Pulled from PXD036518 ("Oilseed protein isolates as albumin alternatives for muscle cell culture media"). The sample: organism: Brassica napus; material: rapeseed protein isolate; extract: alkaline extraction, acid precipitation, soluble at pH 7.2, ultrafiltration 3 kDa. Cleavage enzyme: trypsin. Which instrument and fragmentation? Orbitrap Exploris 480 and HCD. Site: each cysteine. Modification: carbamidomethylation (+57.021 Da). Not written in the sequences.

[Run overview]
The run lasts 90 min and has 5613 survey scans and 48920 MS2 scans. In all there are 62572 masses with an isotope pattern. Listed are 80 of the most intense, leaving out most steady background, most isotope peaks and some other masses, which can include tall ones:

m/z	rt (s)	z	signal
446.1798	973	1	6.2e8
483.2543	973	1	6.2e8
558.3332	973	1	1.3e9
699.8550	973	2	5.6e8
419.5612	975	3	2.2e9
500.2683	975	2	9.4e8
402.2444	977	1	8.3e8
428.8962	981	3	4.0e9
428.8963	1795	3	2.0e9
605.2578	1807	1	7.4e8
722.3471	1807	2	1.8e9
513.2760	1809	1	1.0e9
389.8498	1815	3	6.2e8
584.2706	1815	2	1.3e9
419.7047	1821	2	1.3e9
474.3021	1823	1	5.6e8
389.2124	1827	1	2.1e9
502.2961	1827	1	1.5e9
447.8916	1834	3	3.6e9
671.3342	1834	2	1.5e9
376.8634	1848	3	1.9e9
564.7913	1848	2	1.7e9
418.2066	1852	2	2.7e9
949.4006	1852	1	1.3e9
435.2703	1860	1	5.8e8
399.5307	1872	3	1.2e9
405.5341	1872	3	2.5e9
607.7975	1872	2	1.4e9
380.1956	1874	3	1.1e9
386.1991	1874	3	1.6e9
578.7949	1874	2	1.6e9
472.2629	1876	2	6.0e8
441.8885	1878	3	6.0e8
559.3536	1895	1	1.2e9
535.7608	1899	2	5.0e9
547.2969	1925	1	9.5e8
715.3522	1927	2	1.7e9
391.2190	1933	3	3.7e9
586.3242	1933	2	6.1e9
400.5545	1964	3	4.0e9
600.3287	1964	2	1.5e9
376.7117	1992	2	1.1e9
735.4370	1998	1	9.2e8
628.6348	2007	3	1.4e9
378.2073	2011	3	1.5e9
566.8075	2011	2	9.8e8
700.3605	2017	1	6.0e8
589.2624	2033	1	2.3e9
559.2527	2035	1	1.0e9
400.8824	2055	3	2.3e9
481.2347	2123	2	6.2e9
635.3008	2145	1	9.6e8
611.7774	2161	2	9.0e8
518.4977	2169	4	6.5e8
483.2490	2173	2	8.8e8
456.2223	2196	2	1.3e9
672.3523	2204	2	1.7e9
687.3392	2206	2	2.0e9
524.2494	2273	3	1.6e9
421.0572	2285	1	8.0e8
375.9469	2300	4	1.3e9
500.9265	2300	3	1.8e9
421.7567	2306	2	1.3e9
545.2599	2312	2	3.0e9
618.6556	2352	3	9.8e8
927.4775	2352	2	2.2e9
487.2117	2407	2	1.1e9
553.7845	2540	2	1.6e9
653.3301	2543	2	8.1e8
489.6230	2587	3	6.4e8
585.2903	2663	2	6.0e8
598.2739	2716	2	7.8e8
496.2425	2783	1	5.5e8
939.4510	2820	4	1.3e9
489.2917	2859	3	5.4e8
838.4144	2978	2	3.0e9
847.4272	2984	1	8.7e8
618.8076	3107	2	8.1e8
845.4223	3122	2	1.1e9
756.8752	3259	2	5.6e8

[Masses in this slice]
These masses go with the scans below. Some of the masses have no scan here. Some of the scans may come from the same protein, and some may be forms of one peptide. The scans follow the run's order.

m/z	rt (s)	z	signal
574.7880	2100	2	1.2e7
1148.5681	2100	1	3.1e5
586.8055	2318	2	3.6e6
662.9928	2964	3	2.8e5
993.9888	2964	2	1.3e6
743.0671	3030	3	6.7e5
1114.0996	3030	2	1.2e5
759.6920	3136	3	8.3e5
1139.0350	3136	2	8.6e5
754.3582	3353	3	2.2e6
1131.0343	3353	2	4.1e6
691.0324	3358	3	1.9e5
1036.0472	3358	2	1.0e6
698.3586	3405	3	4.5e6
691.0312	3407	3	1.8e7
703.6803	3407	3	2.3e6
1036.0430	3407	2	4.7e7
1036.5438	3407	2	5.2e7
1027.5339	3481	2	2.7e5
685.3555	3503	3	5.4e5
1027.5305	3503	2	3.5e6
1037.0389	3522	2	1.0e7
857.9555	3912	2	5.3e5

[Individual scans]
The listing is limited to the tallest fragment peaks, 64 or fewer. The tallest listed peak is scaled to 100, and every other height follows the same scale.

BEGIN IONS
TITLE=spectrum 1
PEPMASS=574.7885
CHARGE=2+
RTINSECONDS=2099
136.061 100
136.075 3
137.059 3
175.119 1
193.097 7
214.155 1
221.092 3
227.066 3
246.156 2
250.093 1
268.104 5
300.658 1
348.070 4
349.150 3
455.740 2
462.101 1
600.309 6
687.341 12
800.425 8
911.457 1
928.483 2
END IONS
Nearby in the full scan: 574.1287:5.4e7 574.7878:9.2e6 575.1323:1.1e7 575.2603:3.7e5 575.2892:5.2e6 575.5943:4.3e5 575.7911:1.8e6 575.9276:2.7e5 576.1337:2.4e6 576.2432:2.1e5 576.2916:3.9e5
Interpretation: GYQISPQEAR 0.99
Annotated peaks:
ion	m/z
Imm-Y	136.075
y1	175.119
a2	193.097
b2	221.092
y2	246.156
y5(2+)	300.658
b3	349.150
y8-H2O(2+)	455.740
y5	600.309
y6	687.341
y7	800.425
y8-NH3	911.457
y8	928.483

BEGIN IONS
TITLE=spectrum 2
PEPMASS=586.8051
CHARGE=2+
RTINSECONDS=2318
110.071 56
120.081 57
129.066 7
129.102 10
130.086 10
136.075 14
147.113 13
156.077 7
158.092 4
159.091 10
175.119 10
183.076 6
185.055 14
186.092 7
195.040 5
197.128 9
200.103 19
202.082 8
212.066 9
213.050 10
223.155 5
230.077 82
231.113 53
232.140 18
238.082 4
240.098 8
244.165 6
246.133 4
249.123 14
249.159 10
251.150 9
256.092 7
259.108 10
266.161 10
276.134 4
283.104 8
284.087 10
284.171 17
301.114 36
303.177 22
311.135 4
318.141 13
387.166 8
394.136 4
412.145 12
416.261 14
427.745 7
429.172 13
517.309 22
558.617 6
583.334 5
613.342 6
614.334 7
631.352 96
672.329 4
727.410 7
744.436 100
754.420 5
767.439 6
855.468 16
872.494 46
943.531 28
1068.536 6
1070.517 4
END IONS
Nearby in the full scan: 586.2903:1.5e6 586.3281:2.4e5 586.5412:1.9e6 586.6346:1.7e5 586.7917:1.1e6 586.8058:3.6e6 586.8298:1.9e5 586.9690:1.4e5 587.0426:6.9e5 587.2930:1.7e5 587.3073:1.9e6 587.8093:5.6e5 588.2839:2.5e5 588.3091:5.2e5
Interpretation: DNAQINTLAGR 0.99
Annotated peaks:
ion	m/z
int AG	129.066
y1-NH3	158.092
y1	175.119
int AQ	200.103
a2	202.082
b2-H2O	212.066
b2-NH3	213.050
b2	230.077
y2	232.140
b3-H2O	283.104
b3-NH3	284.087
b3	301.114
y3	303.177
b4-NH3	412.145
y4	416.261
y8-H2O(2+)	427.745
b4	429.172
y5	517.309
y6-H2O	613.342
y6	631.352
y7-NH3	727.410
y7	744.436
y8-NH3	855.468
y8	872.494
y9	943.531

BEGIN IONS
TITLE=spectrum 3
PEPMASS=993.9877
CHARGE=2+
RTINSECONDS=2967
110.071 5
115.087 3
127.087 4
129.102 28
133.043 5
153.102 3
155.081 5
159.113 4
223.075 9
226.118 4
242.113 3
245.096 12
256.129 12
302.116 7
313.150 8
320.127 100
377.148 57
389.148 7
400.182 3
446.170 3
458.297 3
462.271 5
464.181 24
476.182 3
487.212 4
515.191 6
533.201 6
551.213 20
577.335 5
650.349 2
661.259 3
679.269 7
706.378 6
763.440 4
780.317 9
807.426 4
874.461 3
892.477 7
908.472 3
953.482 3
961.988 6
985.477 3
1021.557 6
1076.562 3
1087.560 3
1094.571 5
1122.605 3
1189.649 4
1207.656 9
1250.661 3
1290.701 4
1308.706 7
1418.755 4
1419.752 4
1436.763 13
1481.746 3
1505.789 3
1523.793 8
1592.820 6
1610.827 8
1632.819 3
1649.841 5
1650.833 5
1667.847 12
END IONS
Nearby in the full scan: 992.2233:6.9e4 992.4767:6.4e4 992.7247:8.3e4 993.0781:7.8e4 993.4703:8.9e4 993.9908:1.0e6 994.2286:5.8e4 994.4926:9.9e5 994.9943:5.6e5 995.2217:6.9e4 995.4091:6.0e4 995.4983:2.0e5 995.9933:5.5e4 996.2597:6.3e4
Interpretation: SVKFSTLETTLTQSSGPM[Oxidation]G 0.98
Annotated peaks:
ion	m/z
int GP-CO	127.087
int GP	155.081
a2	159.113
y2	223.075
int SGP	242.113
int PM[Oxidation]	245.096
y3-CH4SO	256.129
y3-H2O	302.116
y4-CH4SO	313.150
y3	320.127
y4	377.148
int SGPM[Oxidation]	389.148
y5-CH4SO	400.182
y5-H2O	446.170
b4	462.271
y5	464.181
y6-CH4SO	487.212
y6-H2O	533.201
y6	551.213
b6	650.349
y7-H2O	661.259
y7	679.269
b7	763.440
y8	780.317
b8-H2O	874.461
b8	892.477
precursor-CH4SO(2+)	961.988
precursor-NH3(2+)	985.477
b10-H2O	1076.562
b10	1094.571
b11-H2O	1189.649
b11	1207.656
b12-H2O	1290.701
b12	1308.706
b13-H2O	1418.755
b13-H2O iso1	1419.752
b13	1436.763
b14-H2O	1505.789
b14	1523.793
b15-H2O	1592.820
b15	1610.827
b16-H2O	1649.841
b16-NH3	1650.833
b16	1667.847

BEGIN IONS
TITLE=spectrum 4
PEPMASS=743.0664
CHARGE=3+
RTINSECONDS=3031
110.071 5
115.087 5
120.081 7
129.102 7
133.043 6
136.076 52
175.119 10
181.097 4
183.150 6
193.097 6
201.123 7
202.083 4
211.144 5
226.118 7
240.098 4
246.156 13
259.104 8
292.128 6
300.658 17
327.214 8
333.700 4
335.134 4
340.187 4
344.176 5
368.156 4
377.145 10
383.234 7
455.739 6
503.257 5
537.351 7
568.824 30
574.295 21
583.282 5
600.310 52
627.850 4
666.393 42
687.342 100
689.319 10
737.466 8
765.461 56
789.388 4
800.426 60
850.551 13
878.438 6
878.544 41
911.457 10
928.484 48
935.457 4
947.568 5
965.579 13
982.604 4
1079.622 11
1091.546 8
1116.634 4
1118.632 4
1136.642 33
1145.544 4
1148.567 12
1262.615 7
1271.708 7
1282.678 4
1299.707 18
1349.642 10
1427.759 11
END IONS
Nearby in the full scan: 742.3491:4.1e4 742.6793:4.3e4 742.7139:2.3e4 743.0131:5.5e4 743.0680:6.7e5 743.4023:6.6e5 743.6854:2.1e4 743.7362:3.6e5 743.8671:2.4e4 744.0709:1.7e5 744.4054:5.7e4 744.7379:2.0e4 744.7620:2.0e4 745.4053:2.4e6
Relative to scan 1, this peptide measures about 1078.61 Da heavier. Shared peaks include that scan's y1, y2, y5, y5(2+), y6, y7 and y8. Moved by the same mass: scan 1's b2 to 1299.707 (b12 here), b3 to 1427.759 (b13 here).
Interpretation: RGLPLEVISNGYQISPQEAR 0.99
Annotated peaks:
ion	m/z
Imm-Y	136.076
y1	175.119
int LP-CO	183.150
int IS	201.123
int SN	202.083
int LP	211.144
int PQ	226.118
y2	246.156
int SNG	259.104
int YQ	292.128
y5(2+)	300.658
b3	327.214
b6(2+)	333.700
int NGY	335.134
int PLE	340.187
y6(2+)	344.176
b7(2+)	383.234
y8-H2O(2+)	455.739
y4	503.257
b5	537.351
b11(2+)	568.824
y5-NH3	583.282
y5	600.310
b6	666.393
y6	687.342
a7	737.466
b7	765.461
y7	800.426
a8	850.551
b8	878.544
y8-NH3	911.457
y8	928.484
b9-H2O	947.568
b9	965.579
b10	1079.622
y9	1091.546
b11-H2O	1118.632
b11	1136.642
y10	1148.567
y11	1262.615
a12	1271.708
b12-NH3	1282.678
b12	1299.707
y12	1349.642
b13	1427.759

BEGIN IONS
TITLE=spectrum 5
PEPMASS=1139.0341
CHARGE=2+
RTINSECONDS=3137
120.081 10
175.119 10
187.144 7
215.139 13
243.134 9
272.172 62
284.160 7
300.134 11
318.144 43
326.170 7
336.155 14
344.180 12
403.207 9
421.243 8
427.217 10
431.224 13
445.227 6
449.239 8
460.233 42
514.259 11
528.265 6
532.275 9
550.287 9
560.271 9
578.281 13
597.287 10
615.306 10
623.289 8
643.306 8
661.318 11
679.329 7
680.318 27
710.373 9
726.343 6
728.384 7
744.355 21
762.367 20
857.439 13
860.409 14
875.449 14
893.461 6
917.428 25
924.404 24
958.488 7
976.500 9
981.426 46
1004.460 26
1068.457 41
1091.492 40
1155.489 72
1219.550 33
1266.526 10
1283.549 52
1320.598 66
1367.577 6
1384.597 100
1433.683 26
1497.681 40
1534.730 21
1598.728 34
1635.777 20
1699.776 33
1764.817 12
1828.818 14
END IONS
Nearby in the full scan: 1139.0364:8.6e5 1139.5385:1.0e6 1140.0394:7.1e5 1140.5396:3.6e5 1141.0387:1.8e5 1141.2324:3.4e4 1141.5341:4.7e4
Interpretation: FSTLETTLTQSSGPM[Oxidation]GYGMPR 0.99
Annotated peaks:
ion	m/z
Imm-F	120.081
y1	175.119
int TL-CO	187.144
int TL	215.139
int LE	243.134
y2	272.172
b3-H2O	318.144
int TLE-H2O	326.170
b3	336.155
int TLE	344.180
a4	421.243
b4-H2O	431.224
int TLET	445.227
b4	449.239
y4	460.233
a5	550.287
b5-H2O	560.271
b5	578.281
b6-H2O	661.318
b6	679.329
y6	680.318
b7-H2O	762.367
y8-CH4SO	860.409
b8-H2O	875.449
b8	893.461
y9-CH4SO	917.428
y8	924.404
b9-H2O	976.500
y9	981.426
y10-CH4SO	1004.460
y10	1068.457
y11-CH4SO	1091.492
y11	1155.489
y12-CH4SO	1219.550
y12-NH3	1266.526
y12	1283.549
y13-CH4SO	1320.598
y13-NH3	1367.577
y13	1384.597
b14-NH3	1433.683
y14	1497.681
y15-CH4SO	1534.730
y15	1598.728
y16-CH4SO	1635.777
y16	1699.776
y17-CH4SO	1764.817
y17	1828.818

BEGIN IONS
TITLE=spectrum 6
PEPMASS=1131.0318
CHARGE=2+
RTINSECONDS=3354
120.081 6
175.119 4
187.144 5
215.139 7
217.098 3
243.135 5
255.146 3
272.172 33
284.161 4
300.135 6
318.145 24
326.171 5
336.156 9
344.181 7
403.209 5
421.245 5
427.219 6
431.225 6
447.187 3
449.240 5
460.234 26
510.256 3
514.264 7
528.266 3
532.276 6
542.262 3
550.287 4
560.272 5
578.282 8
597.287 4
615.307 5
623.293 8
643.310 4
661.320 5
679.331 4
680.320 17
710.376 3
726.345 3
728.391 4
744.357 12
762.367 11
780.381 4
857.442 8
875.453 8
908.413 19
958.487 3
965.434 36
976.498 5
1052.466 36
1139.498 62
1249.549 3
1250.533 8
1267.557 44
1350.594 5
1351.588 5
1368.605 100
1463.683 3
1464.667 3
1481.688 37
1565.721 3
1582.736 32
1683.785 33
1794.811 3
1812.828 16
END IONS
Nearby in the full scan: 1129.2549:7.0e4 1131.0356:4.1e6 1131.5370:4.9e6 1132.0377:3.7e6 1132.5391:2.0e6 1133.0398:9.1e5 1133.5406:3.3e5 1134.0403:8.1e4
Compared with scan 5, this peptide measures about 16.00 Da lighter. Shared peaks include that scan's b3, b4, b5, b6, y1, y2, y4 and y6. Moved by the same mass: that scan's y8 to 908.413, y9 to 965.434, y10 to 1052.466, y11 to 1139.498, y12 to 1267.557.
Interpretation: FSTLETTLTQSSGPMGYGMPR 0.99
Annotated peaks:
ion	m/z
Imm-F	120.081
y1	175.119
int TL-CO	187.144
int TL	215.139
b2-H2O	217.098
int LE	243.135
y2-NH3	255.146
y2	272.172
b3-H2O	318.145
int TLE-H2O	326.171
b3	336.156
int TLE	344.181
y3	403.209
a4	421.245
b4-H2O	431.225
b4	449.240
y4	460.234
a5	550.287
b5-H2O	560.272
b5	578.282
y5	623.293
b6-H2O	661.320
b6	679.331
y6	680.320
b7-H2O	762.367
b7	780.381
b8-H2O	875.453
y8	908.413
y9	965.434
b9-H2O	976.498
y10	1052.466
y11	1139.498
y12-H2O	1249.549
y12-NH3	1250.533
y12	1267.557
y13-H2O	1350.594
y13-NH3	1351.588
y13	1368.605
y14-H2O	1463.683
y14-NH3	1464.667
y14	1481.688
y15-NH3	1565.721
y15	1582.736
y16	1683.785
y17-H2O	1794.811
y17	1812.828

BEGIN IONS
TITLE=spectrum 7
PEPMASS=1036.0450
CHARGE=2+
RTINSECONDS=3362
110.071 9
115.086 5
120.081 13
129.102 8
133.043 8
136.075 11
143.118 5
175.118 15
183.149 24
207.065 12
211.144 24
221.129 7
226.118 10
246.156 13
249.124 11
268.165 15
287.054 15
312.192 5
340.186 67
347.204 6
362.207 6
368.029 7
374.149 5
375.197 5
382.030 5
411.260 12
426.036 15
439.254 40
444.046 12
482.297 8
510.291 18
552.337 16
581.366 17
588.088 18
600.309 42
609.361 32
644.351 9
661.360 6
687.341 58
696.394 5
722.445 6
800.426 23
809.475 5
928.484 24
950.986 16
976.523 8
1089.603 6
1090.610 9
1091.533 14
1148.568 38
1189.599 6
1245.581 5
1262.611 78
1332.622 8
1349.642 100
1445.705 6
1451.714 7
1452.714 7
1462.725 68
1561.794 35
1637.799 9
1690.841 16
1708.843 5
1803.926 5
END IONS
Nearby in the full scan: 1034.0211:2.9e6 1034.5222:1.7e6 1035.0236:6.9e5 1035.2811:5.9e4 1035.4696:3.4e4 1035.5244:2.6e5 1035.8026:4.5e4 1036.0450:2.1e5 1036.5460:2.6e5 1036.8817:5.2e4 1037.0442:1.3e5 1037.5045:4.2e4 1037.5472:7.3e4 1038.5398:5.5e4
Against scan 4, this peptide measures about 156.10 Da lighter. Shared peaks include scan 4's y2, y5, y6, y7, y8, y10, y11 and y12. Shifted by that mass: scan 4's b6 to 510.291 (b5 here), b7 to 609.361 (b6 here), b8 to 722.445 (b7 here), b9 to 809.475 (b8 here).
Interpretation: GLPLEVISNGYQISPQEAR 0.99
Annotated peaks:
ion	m/z
Imm-Y	136.075
a2	143.118
y1	175.118
int LP-CO	183.149
int LP	211.144
int PQ	226.118
y2	246.156
b3	268.165
int PLE	340.186
y3	375.197
int PLEV	439.254
a5	482.297
b5	510.291
int PLEVI	552.337
a6	581.366
y5	600.309
b6	609.361
y6	687.341
b7	722.445
y7	800.426
b8	809.475
y8	928.484
y17(2+)	950.986
y10	1148.568
y11-NH3	1245.581
y11	1262.611
y12-NH3	1332.622
y12	1349.642
y13-NH3	1445.705
y13	1462.725
y14	1561.794
y15	1690.841
y16	1803.926

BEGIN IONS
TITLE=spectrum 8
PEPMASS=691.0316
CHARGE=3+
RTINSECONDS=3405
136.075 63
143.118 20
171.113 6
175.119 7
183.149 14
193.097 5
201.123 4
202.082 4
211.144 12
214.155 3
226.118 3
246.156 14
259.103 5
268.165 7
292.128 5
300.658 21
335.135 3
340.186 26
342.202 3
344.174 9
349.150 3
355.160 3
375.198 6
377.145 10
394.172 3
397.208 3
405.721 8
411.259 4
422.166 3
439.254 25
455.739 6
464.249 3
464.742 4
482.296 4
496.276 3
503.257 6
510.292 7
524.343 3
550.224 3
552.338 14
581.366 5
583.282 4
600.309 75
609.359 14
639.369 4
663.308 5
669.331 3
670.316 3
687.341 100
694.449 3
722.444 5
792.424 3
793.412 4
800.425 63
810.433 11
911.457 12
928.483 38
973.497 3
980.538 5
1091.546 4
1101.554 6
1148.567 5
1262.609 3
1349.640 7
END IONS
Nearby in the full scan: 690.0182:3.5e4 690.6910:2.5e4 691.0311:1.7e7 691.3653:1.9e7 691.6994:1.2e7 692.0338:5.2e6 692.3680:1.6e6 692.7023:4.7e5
The same neutral mass as scan 7, at another charge. The peaks in common include that scan's y3, y5, y6, y7, y8, y10, y11 and y12.
Interpretation: GLPLEVISNGYQISPQEAR 0.99
Annotated peaks:
ion	m/z
Imm-Y	136.075
a2	143.118
b2	171.113
y1	175.119
int LP-CO	183.149
int IS	201.123
int SN	202.082
int LP	211.144
int PQ	226.118
y2	246.156
int SNG	259.103
b3	268.165
int YQ	292.128
y5(2+)	300.658
int NGY	335.135
int PLE	340.186
int LEV	342.202
y6(2+)	344.174
int GYQ	349.150
int PQE	355.160
y3	375.198
int SNGY	422.166
int PLEV	439.254
y8-H2O(2+)	455.739
y8(2+)	464.742
a5	482.296
y4	503.257
b5	510.292
int PLEVI	552.338
a6	581.366
y5-NH3	583.282
y5	600.309
b6	609.359
int PLEVIS	639.369
y6-H2O	669.331
y6-NH3	670.316
y6	687.341
a7	694.449
b7	722.444
y7	800.425
y8-NH3	911.457
y8	928.483
b10	980.538
y9	1091.546
y10	1148.567
y11	1262.609
y12	1349.640

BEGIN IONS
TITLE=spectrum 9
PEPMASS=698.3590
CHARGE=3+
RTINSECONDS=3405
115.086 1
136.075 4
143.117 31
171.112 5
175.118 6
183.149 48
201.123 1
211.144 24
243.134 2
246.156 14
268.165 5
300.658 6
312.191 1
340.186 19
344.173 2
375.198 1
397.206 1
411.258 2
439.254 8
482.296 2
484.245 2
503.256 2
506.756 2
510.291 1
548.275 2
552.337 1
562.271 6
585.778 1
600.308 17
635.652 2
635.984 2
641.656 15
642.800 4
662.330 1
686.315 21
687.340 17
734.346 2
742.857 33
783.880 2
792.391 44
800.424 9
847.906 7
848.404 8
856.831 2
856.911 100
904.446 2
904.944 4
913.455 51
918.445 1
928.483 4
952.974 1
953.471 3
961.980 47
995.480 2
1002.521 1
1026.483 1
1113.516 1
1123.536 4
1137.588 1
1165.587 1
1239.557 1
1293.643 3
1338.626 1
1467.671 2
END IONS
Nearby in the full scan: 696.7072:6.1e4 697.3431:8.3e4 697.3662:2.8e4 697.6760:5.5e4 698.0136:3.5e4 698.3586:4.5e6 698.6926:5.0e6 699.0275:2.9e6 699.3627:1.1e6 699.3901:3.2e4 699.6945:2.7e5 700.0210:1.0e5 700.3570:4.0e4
Interpretation: no peptide assigned

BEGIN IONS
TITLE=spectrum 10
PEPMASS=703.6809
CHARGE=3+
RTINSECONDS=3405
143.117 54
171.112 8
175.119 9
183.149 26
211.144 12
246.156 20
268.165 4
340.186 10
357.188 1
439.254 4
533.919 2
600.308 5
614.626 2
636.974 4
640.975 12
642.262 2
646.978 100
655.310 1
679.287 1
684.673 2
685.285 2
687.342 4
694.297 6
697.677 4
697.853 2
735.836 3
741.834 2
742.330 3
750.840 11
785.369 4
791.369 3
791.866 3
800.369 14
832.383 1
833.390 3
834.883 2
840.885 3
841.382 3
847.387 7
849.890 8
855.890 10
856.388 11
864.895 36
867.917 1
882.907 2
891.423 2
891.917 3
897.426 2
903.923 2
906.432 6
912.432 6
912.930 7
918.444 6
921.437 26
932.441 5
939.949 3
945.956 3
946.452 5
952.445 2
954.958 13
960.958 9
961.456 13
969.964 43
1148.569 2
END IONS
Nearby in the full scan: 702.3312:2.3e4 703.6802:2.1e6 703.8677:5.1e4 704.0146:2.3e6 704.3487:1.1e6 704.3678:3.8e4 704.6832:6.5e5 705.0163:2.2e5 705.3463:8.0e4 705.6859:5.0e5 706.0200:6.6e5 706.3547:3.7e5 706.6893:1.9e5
Interpretation: unassigned

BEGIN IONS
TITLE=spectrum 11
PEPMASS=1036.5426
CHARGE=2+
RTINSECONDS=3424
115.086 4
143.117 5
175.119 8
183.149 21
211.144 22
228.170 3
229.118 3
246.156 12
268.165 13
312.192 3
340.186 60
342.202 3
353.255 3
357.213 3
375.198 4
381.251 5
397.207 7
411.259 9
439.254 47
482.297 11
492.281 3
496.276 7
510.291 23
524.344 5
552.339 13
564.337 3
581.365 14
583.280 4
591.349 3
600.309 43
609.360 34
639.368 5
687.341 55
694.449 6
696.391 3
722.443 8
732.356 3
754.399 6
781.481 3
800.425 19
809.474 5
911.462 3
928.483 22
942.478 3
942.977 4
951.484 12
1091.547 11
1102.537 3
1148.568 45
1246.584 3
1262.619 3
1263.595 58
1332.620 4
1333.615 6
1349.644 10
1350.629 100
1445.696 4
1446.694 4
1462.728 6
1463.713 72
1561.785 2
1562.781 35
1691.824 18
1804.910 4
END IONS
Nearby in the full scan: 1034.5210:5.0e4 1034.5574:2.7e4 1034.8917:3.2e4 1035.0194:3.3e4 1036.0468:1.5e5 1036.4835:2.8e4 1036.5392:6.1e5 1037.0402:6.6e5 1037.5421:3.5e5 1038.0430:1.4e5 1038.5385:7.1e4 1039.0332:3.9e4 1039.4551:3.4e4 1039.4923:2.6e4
Against scan 7, this peptide measures about 1.00 Da heavier. Shared peaks include scan 7's y1, y2, y3, y5, y6, y7, y8 and y10. Moved by the same mass: that scan's y11 to 1263.595, y12 to 1350.629, y13 to 1463.713, y14 to 1562.781, y15 to 1691.824.
Interpretation: GLPLEVISN[Deamidated]GYQISPQEAR 0.99
Annotated peaks:
ion	m/z
a2	143.117
y1	175.119
int LP-CO	183.149
int LP	211.144
int EV	229.118
y2	246.156
b3	268.165
int PLE	340.186
int LEV	342.202
a4	353.255
y3	375.198
b4	381.251
int PLEV	439.254
a5	482.297
b5-H2O	492.281
b5	510.291
int PLEVI	552.339
a6	581.365
y5-NH3	583.280
b6-H2O	591.349
y5	600.309
b6	609.360
int PLEVIS	639.368
y6	687.341
a7	694.449
b7	722.443
y13(2+)	732.356
a8	781.481
y7	800.425
b8	809.474
y8-NH3	911.462
y8	928.483
y17-H2O(2+)	942.478
y17-NH3(2+)	942.977
y17(2+)	951.484
y9	1091.547
y10	1148.568
y11	1263.595
y12-H2O	1332.620
y12-H2O iso1	1333.615
y12	1350.629
y13-H2O	1445.696
y13-NH3	1446.694
y13	1463.713
y14	1562.781
y15	1691.824
y16	1804.910

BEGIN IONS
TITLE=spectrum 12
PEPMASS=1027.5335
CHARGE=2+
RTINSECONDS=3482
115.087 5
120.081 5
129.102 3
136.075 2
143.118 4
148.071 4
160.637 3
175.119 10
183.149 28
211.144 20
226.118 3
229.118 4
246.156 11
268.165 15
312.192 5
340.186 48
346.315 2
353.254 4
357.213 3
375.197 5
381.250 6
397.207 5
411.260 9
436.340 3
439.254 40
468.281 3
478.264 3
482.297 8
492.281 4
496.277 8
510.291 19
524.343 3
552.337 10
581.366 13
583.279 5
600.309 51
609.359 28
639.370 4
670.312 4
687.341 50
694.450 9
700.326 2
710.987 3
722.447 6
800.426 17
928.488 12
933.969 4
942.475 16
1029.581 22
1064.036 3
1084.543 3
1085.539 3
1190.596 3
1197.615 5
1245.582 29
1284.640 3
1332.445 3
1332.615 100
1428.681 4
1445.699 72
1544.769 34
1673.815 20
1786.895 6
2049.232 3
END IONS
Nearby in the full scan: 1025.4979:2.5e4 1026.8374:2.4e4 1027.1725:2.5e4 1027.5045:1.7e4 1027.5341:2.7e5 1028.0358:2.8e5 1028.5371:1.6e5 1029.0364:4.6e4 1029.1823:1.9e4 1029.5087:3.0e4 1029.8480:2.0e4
Relative to scan 8, the neutral mass is about 17.02 Da lighter. Shared peaks include scan 8's b7, y1, y2, y3, y5, y6, y7 and y8. Moved by the same mass: scan 8's y11 to 1245.582, y12 to 1332.615.
Interpretation: GLPLEVISN[Ammonia-loss]GYQISPQEAR 0.70
Annotated peaks:
ion	m/z
Imm-Y	136.075
a2	143.118
y1	175.119
int LP-CO	183.149
int LP	211.144
int PQ	226.118
int EV	229.118
y2	246.156
b3	268.165
int PLE	340.186
a4	353.254
y3	375.197
b4	381.250
int VISN[Ammonia-loss]	397.207
int PLEV	439.254
a5	482.297
b5-H2O	492.281
b5	510.291
int PLEVI	552.337
a6	581.366
y5-NH3	583.279
y5	600.309
b6	609.359
int PLEVIS	639.370
y6-NH3	670.312
y6	687.341
a7	694.450
b7	722.447
y7	800.426
y8	928.488
y17-NH3(2+)	933.969
y17(2+)	942.475
y11	1245.582
y12	1332.615
y13-NH3	1428.681
y13	1445.699
y14	1544.769
y15	1673.815
y16	1786.895

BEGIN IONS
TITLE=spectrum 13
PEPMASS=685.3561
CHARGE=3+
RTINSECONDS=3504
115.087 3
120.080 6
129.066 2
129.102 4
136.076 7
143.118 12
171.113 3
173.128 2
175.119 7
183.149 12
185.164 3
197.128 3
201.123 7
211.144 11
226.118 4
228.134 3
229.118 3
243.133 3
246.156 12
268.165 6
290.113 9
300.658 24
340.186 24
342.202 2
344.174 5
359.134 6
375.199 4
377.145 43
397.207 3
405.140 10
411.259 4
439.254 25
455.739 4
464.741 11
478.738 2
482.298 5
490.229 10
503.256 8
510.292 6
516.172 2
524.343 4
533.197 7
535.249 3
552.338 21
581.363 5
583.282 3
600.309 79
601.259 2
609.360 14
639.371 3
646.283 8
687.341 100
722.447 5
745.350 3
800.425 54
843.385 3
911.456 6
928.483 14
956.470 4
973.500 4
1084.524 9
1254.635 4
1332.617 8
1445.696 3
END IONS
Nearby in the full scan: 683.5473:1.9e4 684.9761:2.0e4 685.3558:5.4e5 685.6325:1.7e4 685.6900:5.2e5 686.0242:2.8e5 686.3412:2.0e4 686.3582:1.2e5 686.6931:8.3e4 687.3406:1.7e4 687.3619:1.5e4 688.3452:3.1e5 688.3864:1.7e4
Against scan 8, this peptide measures about 17.03 Da lighter. Shared peaks include scan 8's y4, y5, y5(2+), y6, y6(2+), y7, y8 and y8(2+). Shifted by that mass: scan 8's y12 to 1332.617.
Interpretation: GLPLEVISN[Ammonia-loss]GYQISPQEAR 0.70
Annotated peaks:
ion	m/z
Imm-Y	136.076
a2	143.118
b2	171.113
int IS-CO	173.128
y1	175.119
int LP-CO	183.149
int IS	201.123
int LP	211.144
int PQ	226.118
int EV	229.118
int LE	243.133
y2	246.156
b3	268.165
y5(2+)	300.658
int PLE	340.186
int LEV	342.202
y6(2+)	344.174
y3	375.199
int VISN[Ammonia-loss]	397.207
int SN[Ammonia-loss]GY	405.140
int PLEV	439.254
y8-H2O(2+)	455.739
y8(2+)	464.741
a5	482.298
y4	503.256
b5	510.292
int PLEVI	552.338
a6	581.363
y5-NH3	583.282
y5	600.309
b6	609.360
int PLEVIS	639.371
y6	687.341
b7	722.447
y7	800.425
y8-NH3	911.456
y8	928.483
b12	1254.635
y12	1332.617
y13	1445.696

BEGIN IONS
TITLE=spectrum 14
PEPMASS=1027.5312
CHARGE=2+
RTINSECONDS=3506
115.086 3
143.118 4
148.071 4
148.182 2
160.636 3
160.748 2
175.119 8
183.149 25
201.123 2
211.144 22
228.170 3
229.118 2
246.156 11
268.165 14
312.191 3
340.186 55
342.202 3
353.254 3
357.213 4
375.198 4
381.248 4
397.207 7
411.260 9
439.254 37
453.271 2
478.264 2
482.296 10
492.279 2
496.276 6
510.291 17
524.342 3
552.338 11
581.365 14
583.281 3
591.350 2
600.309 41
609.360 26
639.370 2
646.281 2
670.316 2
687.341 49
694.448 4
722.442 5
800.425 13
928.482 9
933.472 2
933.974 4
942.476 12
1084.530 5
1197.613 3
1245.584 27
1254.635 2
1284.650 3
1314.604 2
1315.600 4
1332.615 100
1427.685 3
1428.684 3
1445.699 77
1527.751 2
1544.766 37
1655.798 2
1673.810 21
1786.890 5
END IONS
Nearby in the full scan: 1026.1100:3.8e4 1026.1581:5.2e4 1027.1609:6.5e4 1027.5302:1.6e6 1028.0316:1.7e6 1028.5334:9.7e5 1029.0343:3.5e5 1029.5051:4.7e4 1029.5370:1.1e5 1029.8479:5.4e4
Against scan 8, the neutral mass is about 17.03 Da lighter. The peaks in common include scan 8's b7, y1, y2, y3, y5, y6, y7 and y8. Shifted by that mass: scan 8's y11 to 1245.584, y12 to 1332.615.
Interpretation: GLPLEVISN[Ammonia-loss]GYQISPQEAR 0.70
Annotated peaks:
ion	m/z
a2	143.118
y1	175.119
int LP-CO	183.149
int IS	201.123
int LP	211.144
int EV	229.118
y2	246.156
b3	268.165
int PLE	340.186
int LEV	342.202
a4	353.254
y3	375.198
b4	381.248
int VISN[Ammonia-loss]	397.207
int PLEV	439.254
int LPLE	453.271
a5	482.296
b5-H2O	492.279
b5	510.291
int PLEVI	552.338
a6	581.365
y5-NH3	583.281
b6-H2O	591.350
y5	600.309
b6	609.360
int PLEVIS	639.370
y6-NH3	670.316
y6	687.341
a7	694.448
b7	722.442
y7	800.425
y8	928.482
y17-H2O(2+)	933.472
y17-H2O(2+) iso1	933.974
y17(2+)	942.476
y11	1245.584
b12	1254.635
y12-H2O	1314.604
y12-NH3	1315.600
y12	1332.615
y13-H2O	1427.685
y13-NH3	1428.684
y13	1445.699
y14-NH3	1527.751
y14	1544.766
y15-H2O	1655.798
y15	1673.810
y16	1786.890

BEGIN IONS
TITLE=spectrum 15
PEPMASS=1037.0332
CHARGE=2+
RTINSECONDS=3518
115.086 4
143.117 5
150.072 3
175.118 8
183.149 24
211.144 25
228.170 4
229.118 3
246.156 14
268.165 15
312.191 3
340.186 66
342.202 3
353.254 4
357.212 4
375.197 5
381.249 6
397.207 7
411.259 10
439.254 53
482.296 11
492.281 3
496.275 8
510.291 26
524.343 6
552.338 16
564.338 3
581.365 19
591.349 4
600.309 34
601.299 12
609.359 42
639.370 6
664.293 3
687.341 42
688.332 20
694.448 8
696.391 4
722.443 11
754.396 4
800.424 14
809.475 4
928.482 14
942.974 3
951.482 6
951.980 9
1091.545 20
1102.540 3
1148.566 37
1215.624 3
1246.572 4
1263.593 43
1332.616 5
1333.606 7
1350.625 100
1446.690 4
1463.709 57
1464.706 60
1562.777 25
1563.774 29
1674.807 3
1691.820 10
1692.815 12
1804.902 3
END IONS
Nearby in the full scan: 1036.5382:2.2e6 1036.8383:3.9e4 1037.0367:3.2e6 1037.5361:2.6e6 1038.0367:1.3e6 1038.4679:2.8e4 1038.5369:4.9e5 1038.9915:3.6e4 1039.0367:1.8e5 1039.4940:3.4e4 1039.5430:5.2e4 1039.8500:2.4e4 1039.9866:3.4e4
Interpretation: GLPLEVISN[Deamidated]GYQISPQEAR with an M+1 precursor 0.90
Annotated peaks:
ion	m/z
a2	143.117
y1	175.118
int LP-CO	183.149
int LP	211.144
int EV	229.118
y2	246.156
b3	268.165
int PLE	340.186
int LEV	342.202
a4	353.254
y3	375.197
b4	381.249
int PLEV	439.254
a5	482.296
b5-H2O	492.281
b5	510.291
int PLEVI	552.338
a6	581.365
b6-H2O	591.349
y5	600.309
b6	609.359
int PLEVIS	639.370
y6	687.341
a7	694.448
b7	722.443
y7	800.424
b8	809.475
y8	928.482
y17-NH3(2+)	942.974
y17(2+)	951.482
y17(2+) iso1	951.980
y9	1091.545
y10	1148.566
y11-NH3	1246.572
y11	1263.593
y12-H2O	1332.616
y12-NH3	1333.606
y12	1350.625
y13-NH3	1446.690
y13	1463.709
y13 iso1	1464.706
y14	1562.777
y14 iso1	1563.774
y15-NH3	1674.807
y15	1691.820
y15 iso1	1692.815
y16	1804.902

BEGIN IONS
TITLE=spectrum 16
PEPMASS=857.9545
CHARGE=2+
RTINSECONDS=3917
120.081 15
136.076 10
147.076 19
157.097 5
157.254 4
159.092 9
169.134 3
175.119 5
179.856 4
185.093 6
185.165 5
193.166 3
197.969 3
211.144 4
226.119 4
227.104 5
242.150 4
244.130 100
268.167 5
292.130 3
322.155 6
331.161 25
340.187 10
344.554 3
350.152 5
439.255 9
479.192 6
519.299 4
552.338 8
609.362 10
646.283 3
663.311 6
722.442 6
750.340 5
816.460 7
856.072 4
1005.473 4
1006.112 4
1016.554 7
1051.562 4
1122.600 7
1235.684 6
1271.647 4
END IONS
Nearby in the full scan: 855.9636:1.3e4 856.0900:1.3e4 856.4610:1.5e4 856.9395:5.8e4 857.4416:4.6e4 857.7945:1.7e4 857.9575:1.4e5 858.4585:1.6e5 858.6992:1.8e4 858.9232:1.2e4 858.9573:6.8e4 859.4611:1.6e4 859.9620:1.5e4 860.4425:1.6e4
Relative to scan 8, this peptide measures about 356.18 Da lighter. The peaks in common include scan 8's b3, b6 and b7. Shifted by that mass: that scan's y4 to 147.076 (y1 here), y5 to 244.130 (y2 here), y6 to 331.161 (y3 here).
Interpretation: GLPLEVISNGYQISPQ 0.90
Annotated peaks:
ion	m/z
Imm-Y	136.076
y1	147.076
int SP-CO	157.097
int SP	185.093
int LP	211.144
y2-H2O	226.119
y2-NH3	227.104
int QI	242.150
y2	244.130
b3	268.167
int YQ	292.130
y3	331.161
int PLE	340.187
int PLEV	439.255
int PLEVI	552.338
b6	609.362
b7	722.442

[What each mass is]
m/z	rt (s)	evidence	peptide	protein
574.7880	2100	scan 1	GYQISPQEAR	CRU4
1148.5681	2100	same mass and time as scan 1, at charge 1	GYQISPQEAR	CRU4
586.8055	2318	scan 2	DNAQINTLAGR	CRU4
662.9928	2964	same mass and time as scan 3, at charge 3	SVKFSTLETTLTQSSGPM[Oxidation]G	CRU4
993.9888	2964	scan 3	SVKFSTLETTLTQSSGPM[Oxidation]G	CRU4
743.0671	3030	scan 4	RGLPLEVISNGYQISPQEAR	CRU4
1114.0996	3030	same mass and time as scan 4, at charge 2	RGLPLEVISNGYQISPQEAR	CRU4
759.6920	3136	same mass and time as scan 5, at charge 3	FSTLETTLTQSSGPM[Oxidation]GYGMPR	CRU4
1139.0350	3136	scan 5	FSTLETTLTQSSGPM[Oxidation]GYGMPR	CRU4
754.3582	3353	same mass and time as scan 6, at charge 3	FSTLETTLTQSSGPMGYGMPR	CRU4
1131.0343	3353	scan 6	FSTLETTLTQSSGPMGYGMPR	CRU4
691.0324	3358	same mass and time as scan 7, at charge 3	GLPLEVISNGYQISPQEAR	CRU4
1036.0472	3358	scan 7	GLPLEVISNGYQISPQEAR	CRU4
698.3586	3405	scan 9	unassigned	-
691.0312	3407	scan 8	GLPLEVISNGYQISPQEAR	CRU4
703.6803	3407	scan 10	unassigned	-
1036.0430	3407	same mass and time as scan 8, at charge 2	GLPLEVISNGYQISPQEAR	CRU4
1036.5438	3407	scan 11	GLPLEVISN[Deamidated]GYQISPQEAR	CRU4
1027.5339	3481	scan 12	GLPLEVISN[Ammonia-loss]GYQISPQEAR (uncertain)	CRU4, if the peptide is right
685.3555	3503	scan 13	GLPLEVISN[Ammonia-loss]GYQISPQEAR (uncertain)	CRU4, if the peptide is right
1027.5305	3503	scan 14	GLPLEVISN[Ammonia-loss]GYQISPQEAR (uncertain)	CRU4, if the peptide is right
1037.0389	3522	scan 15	GLPLEVISN[Deamidated]GYQISPQEAR with an M+1 precursor	CRU4
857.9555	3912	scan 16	GLPLEVISNGYQISPQ	CRU4

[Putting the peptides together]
- Scans 1, 2, 3, 4, 5, 6, 7, 8, 11, 15 and 16: 7 peptides of Cruciferin CRU4 (CRU4, P33522). These scans cover residues 404-414 and 419-462 of its 465 residues. Scans 12, 13 and 14 may belong here too.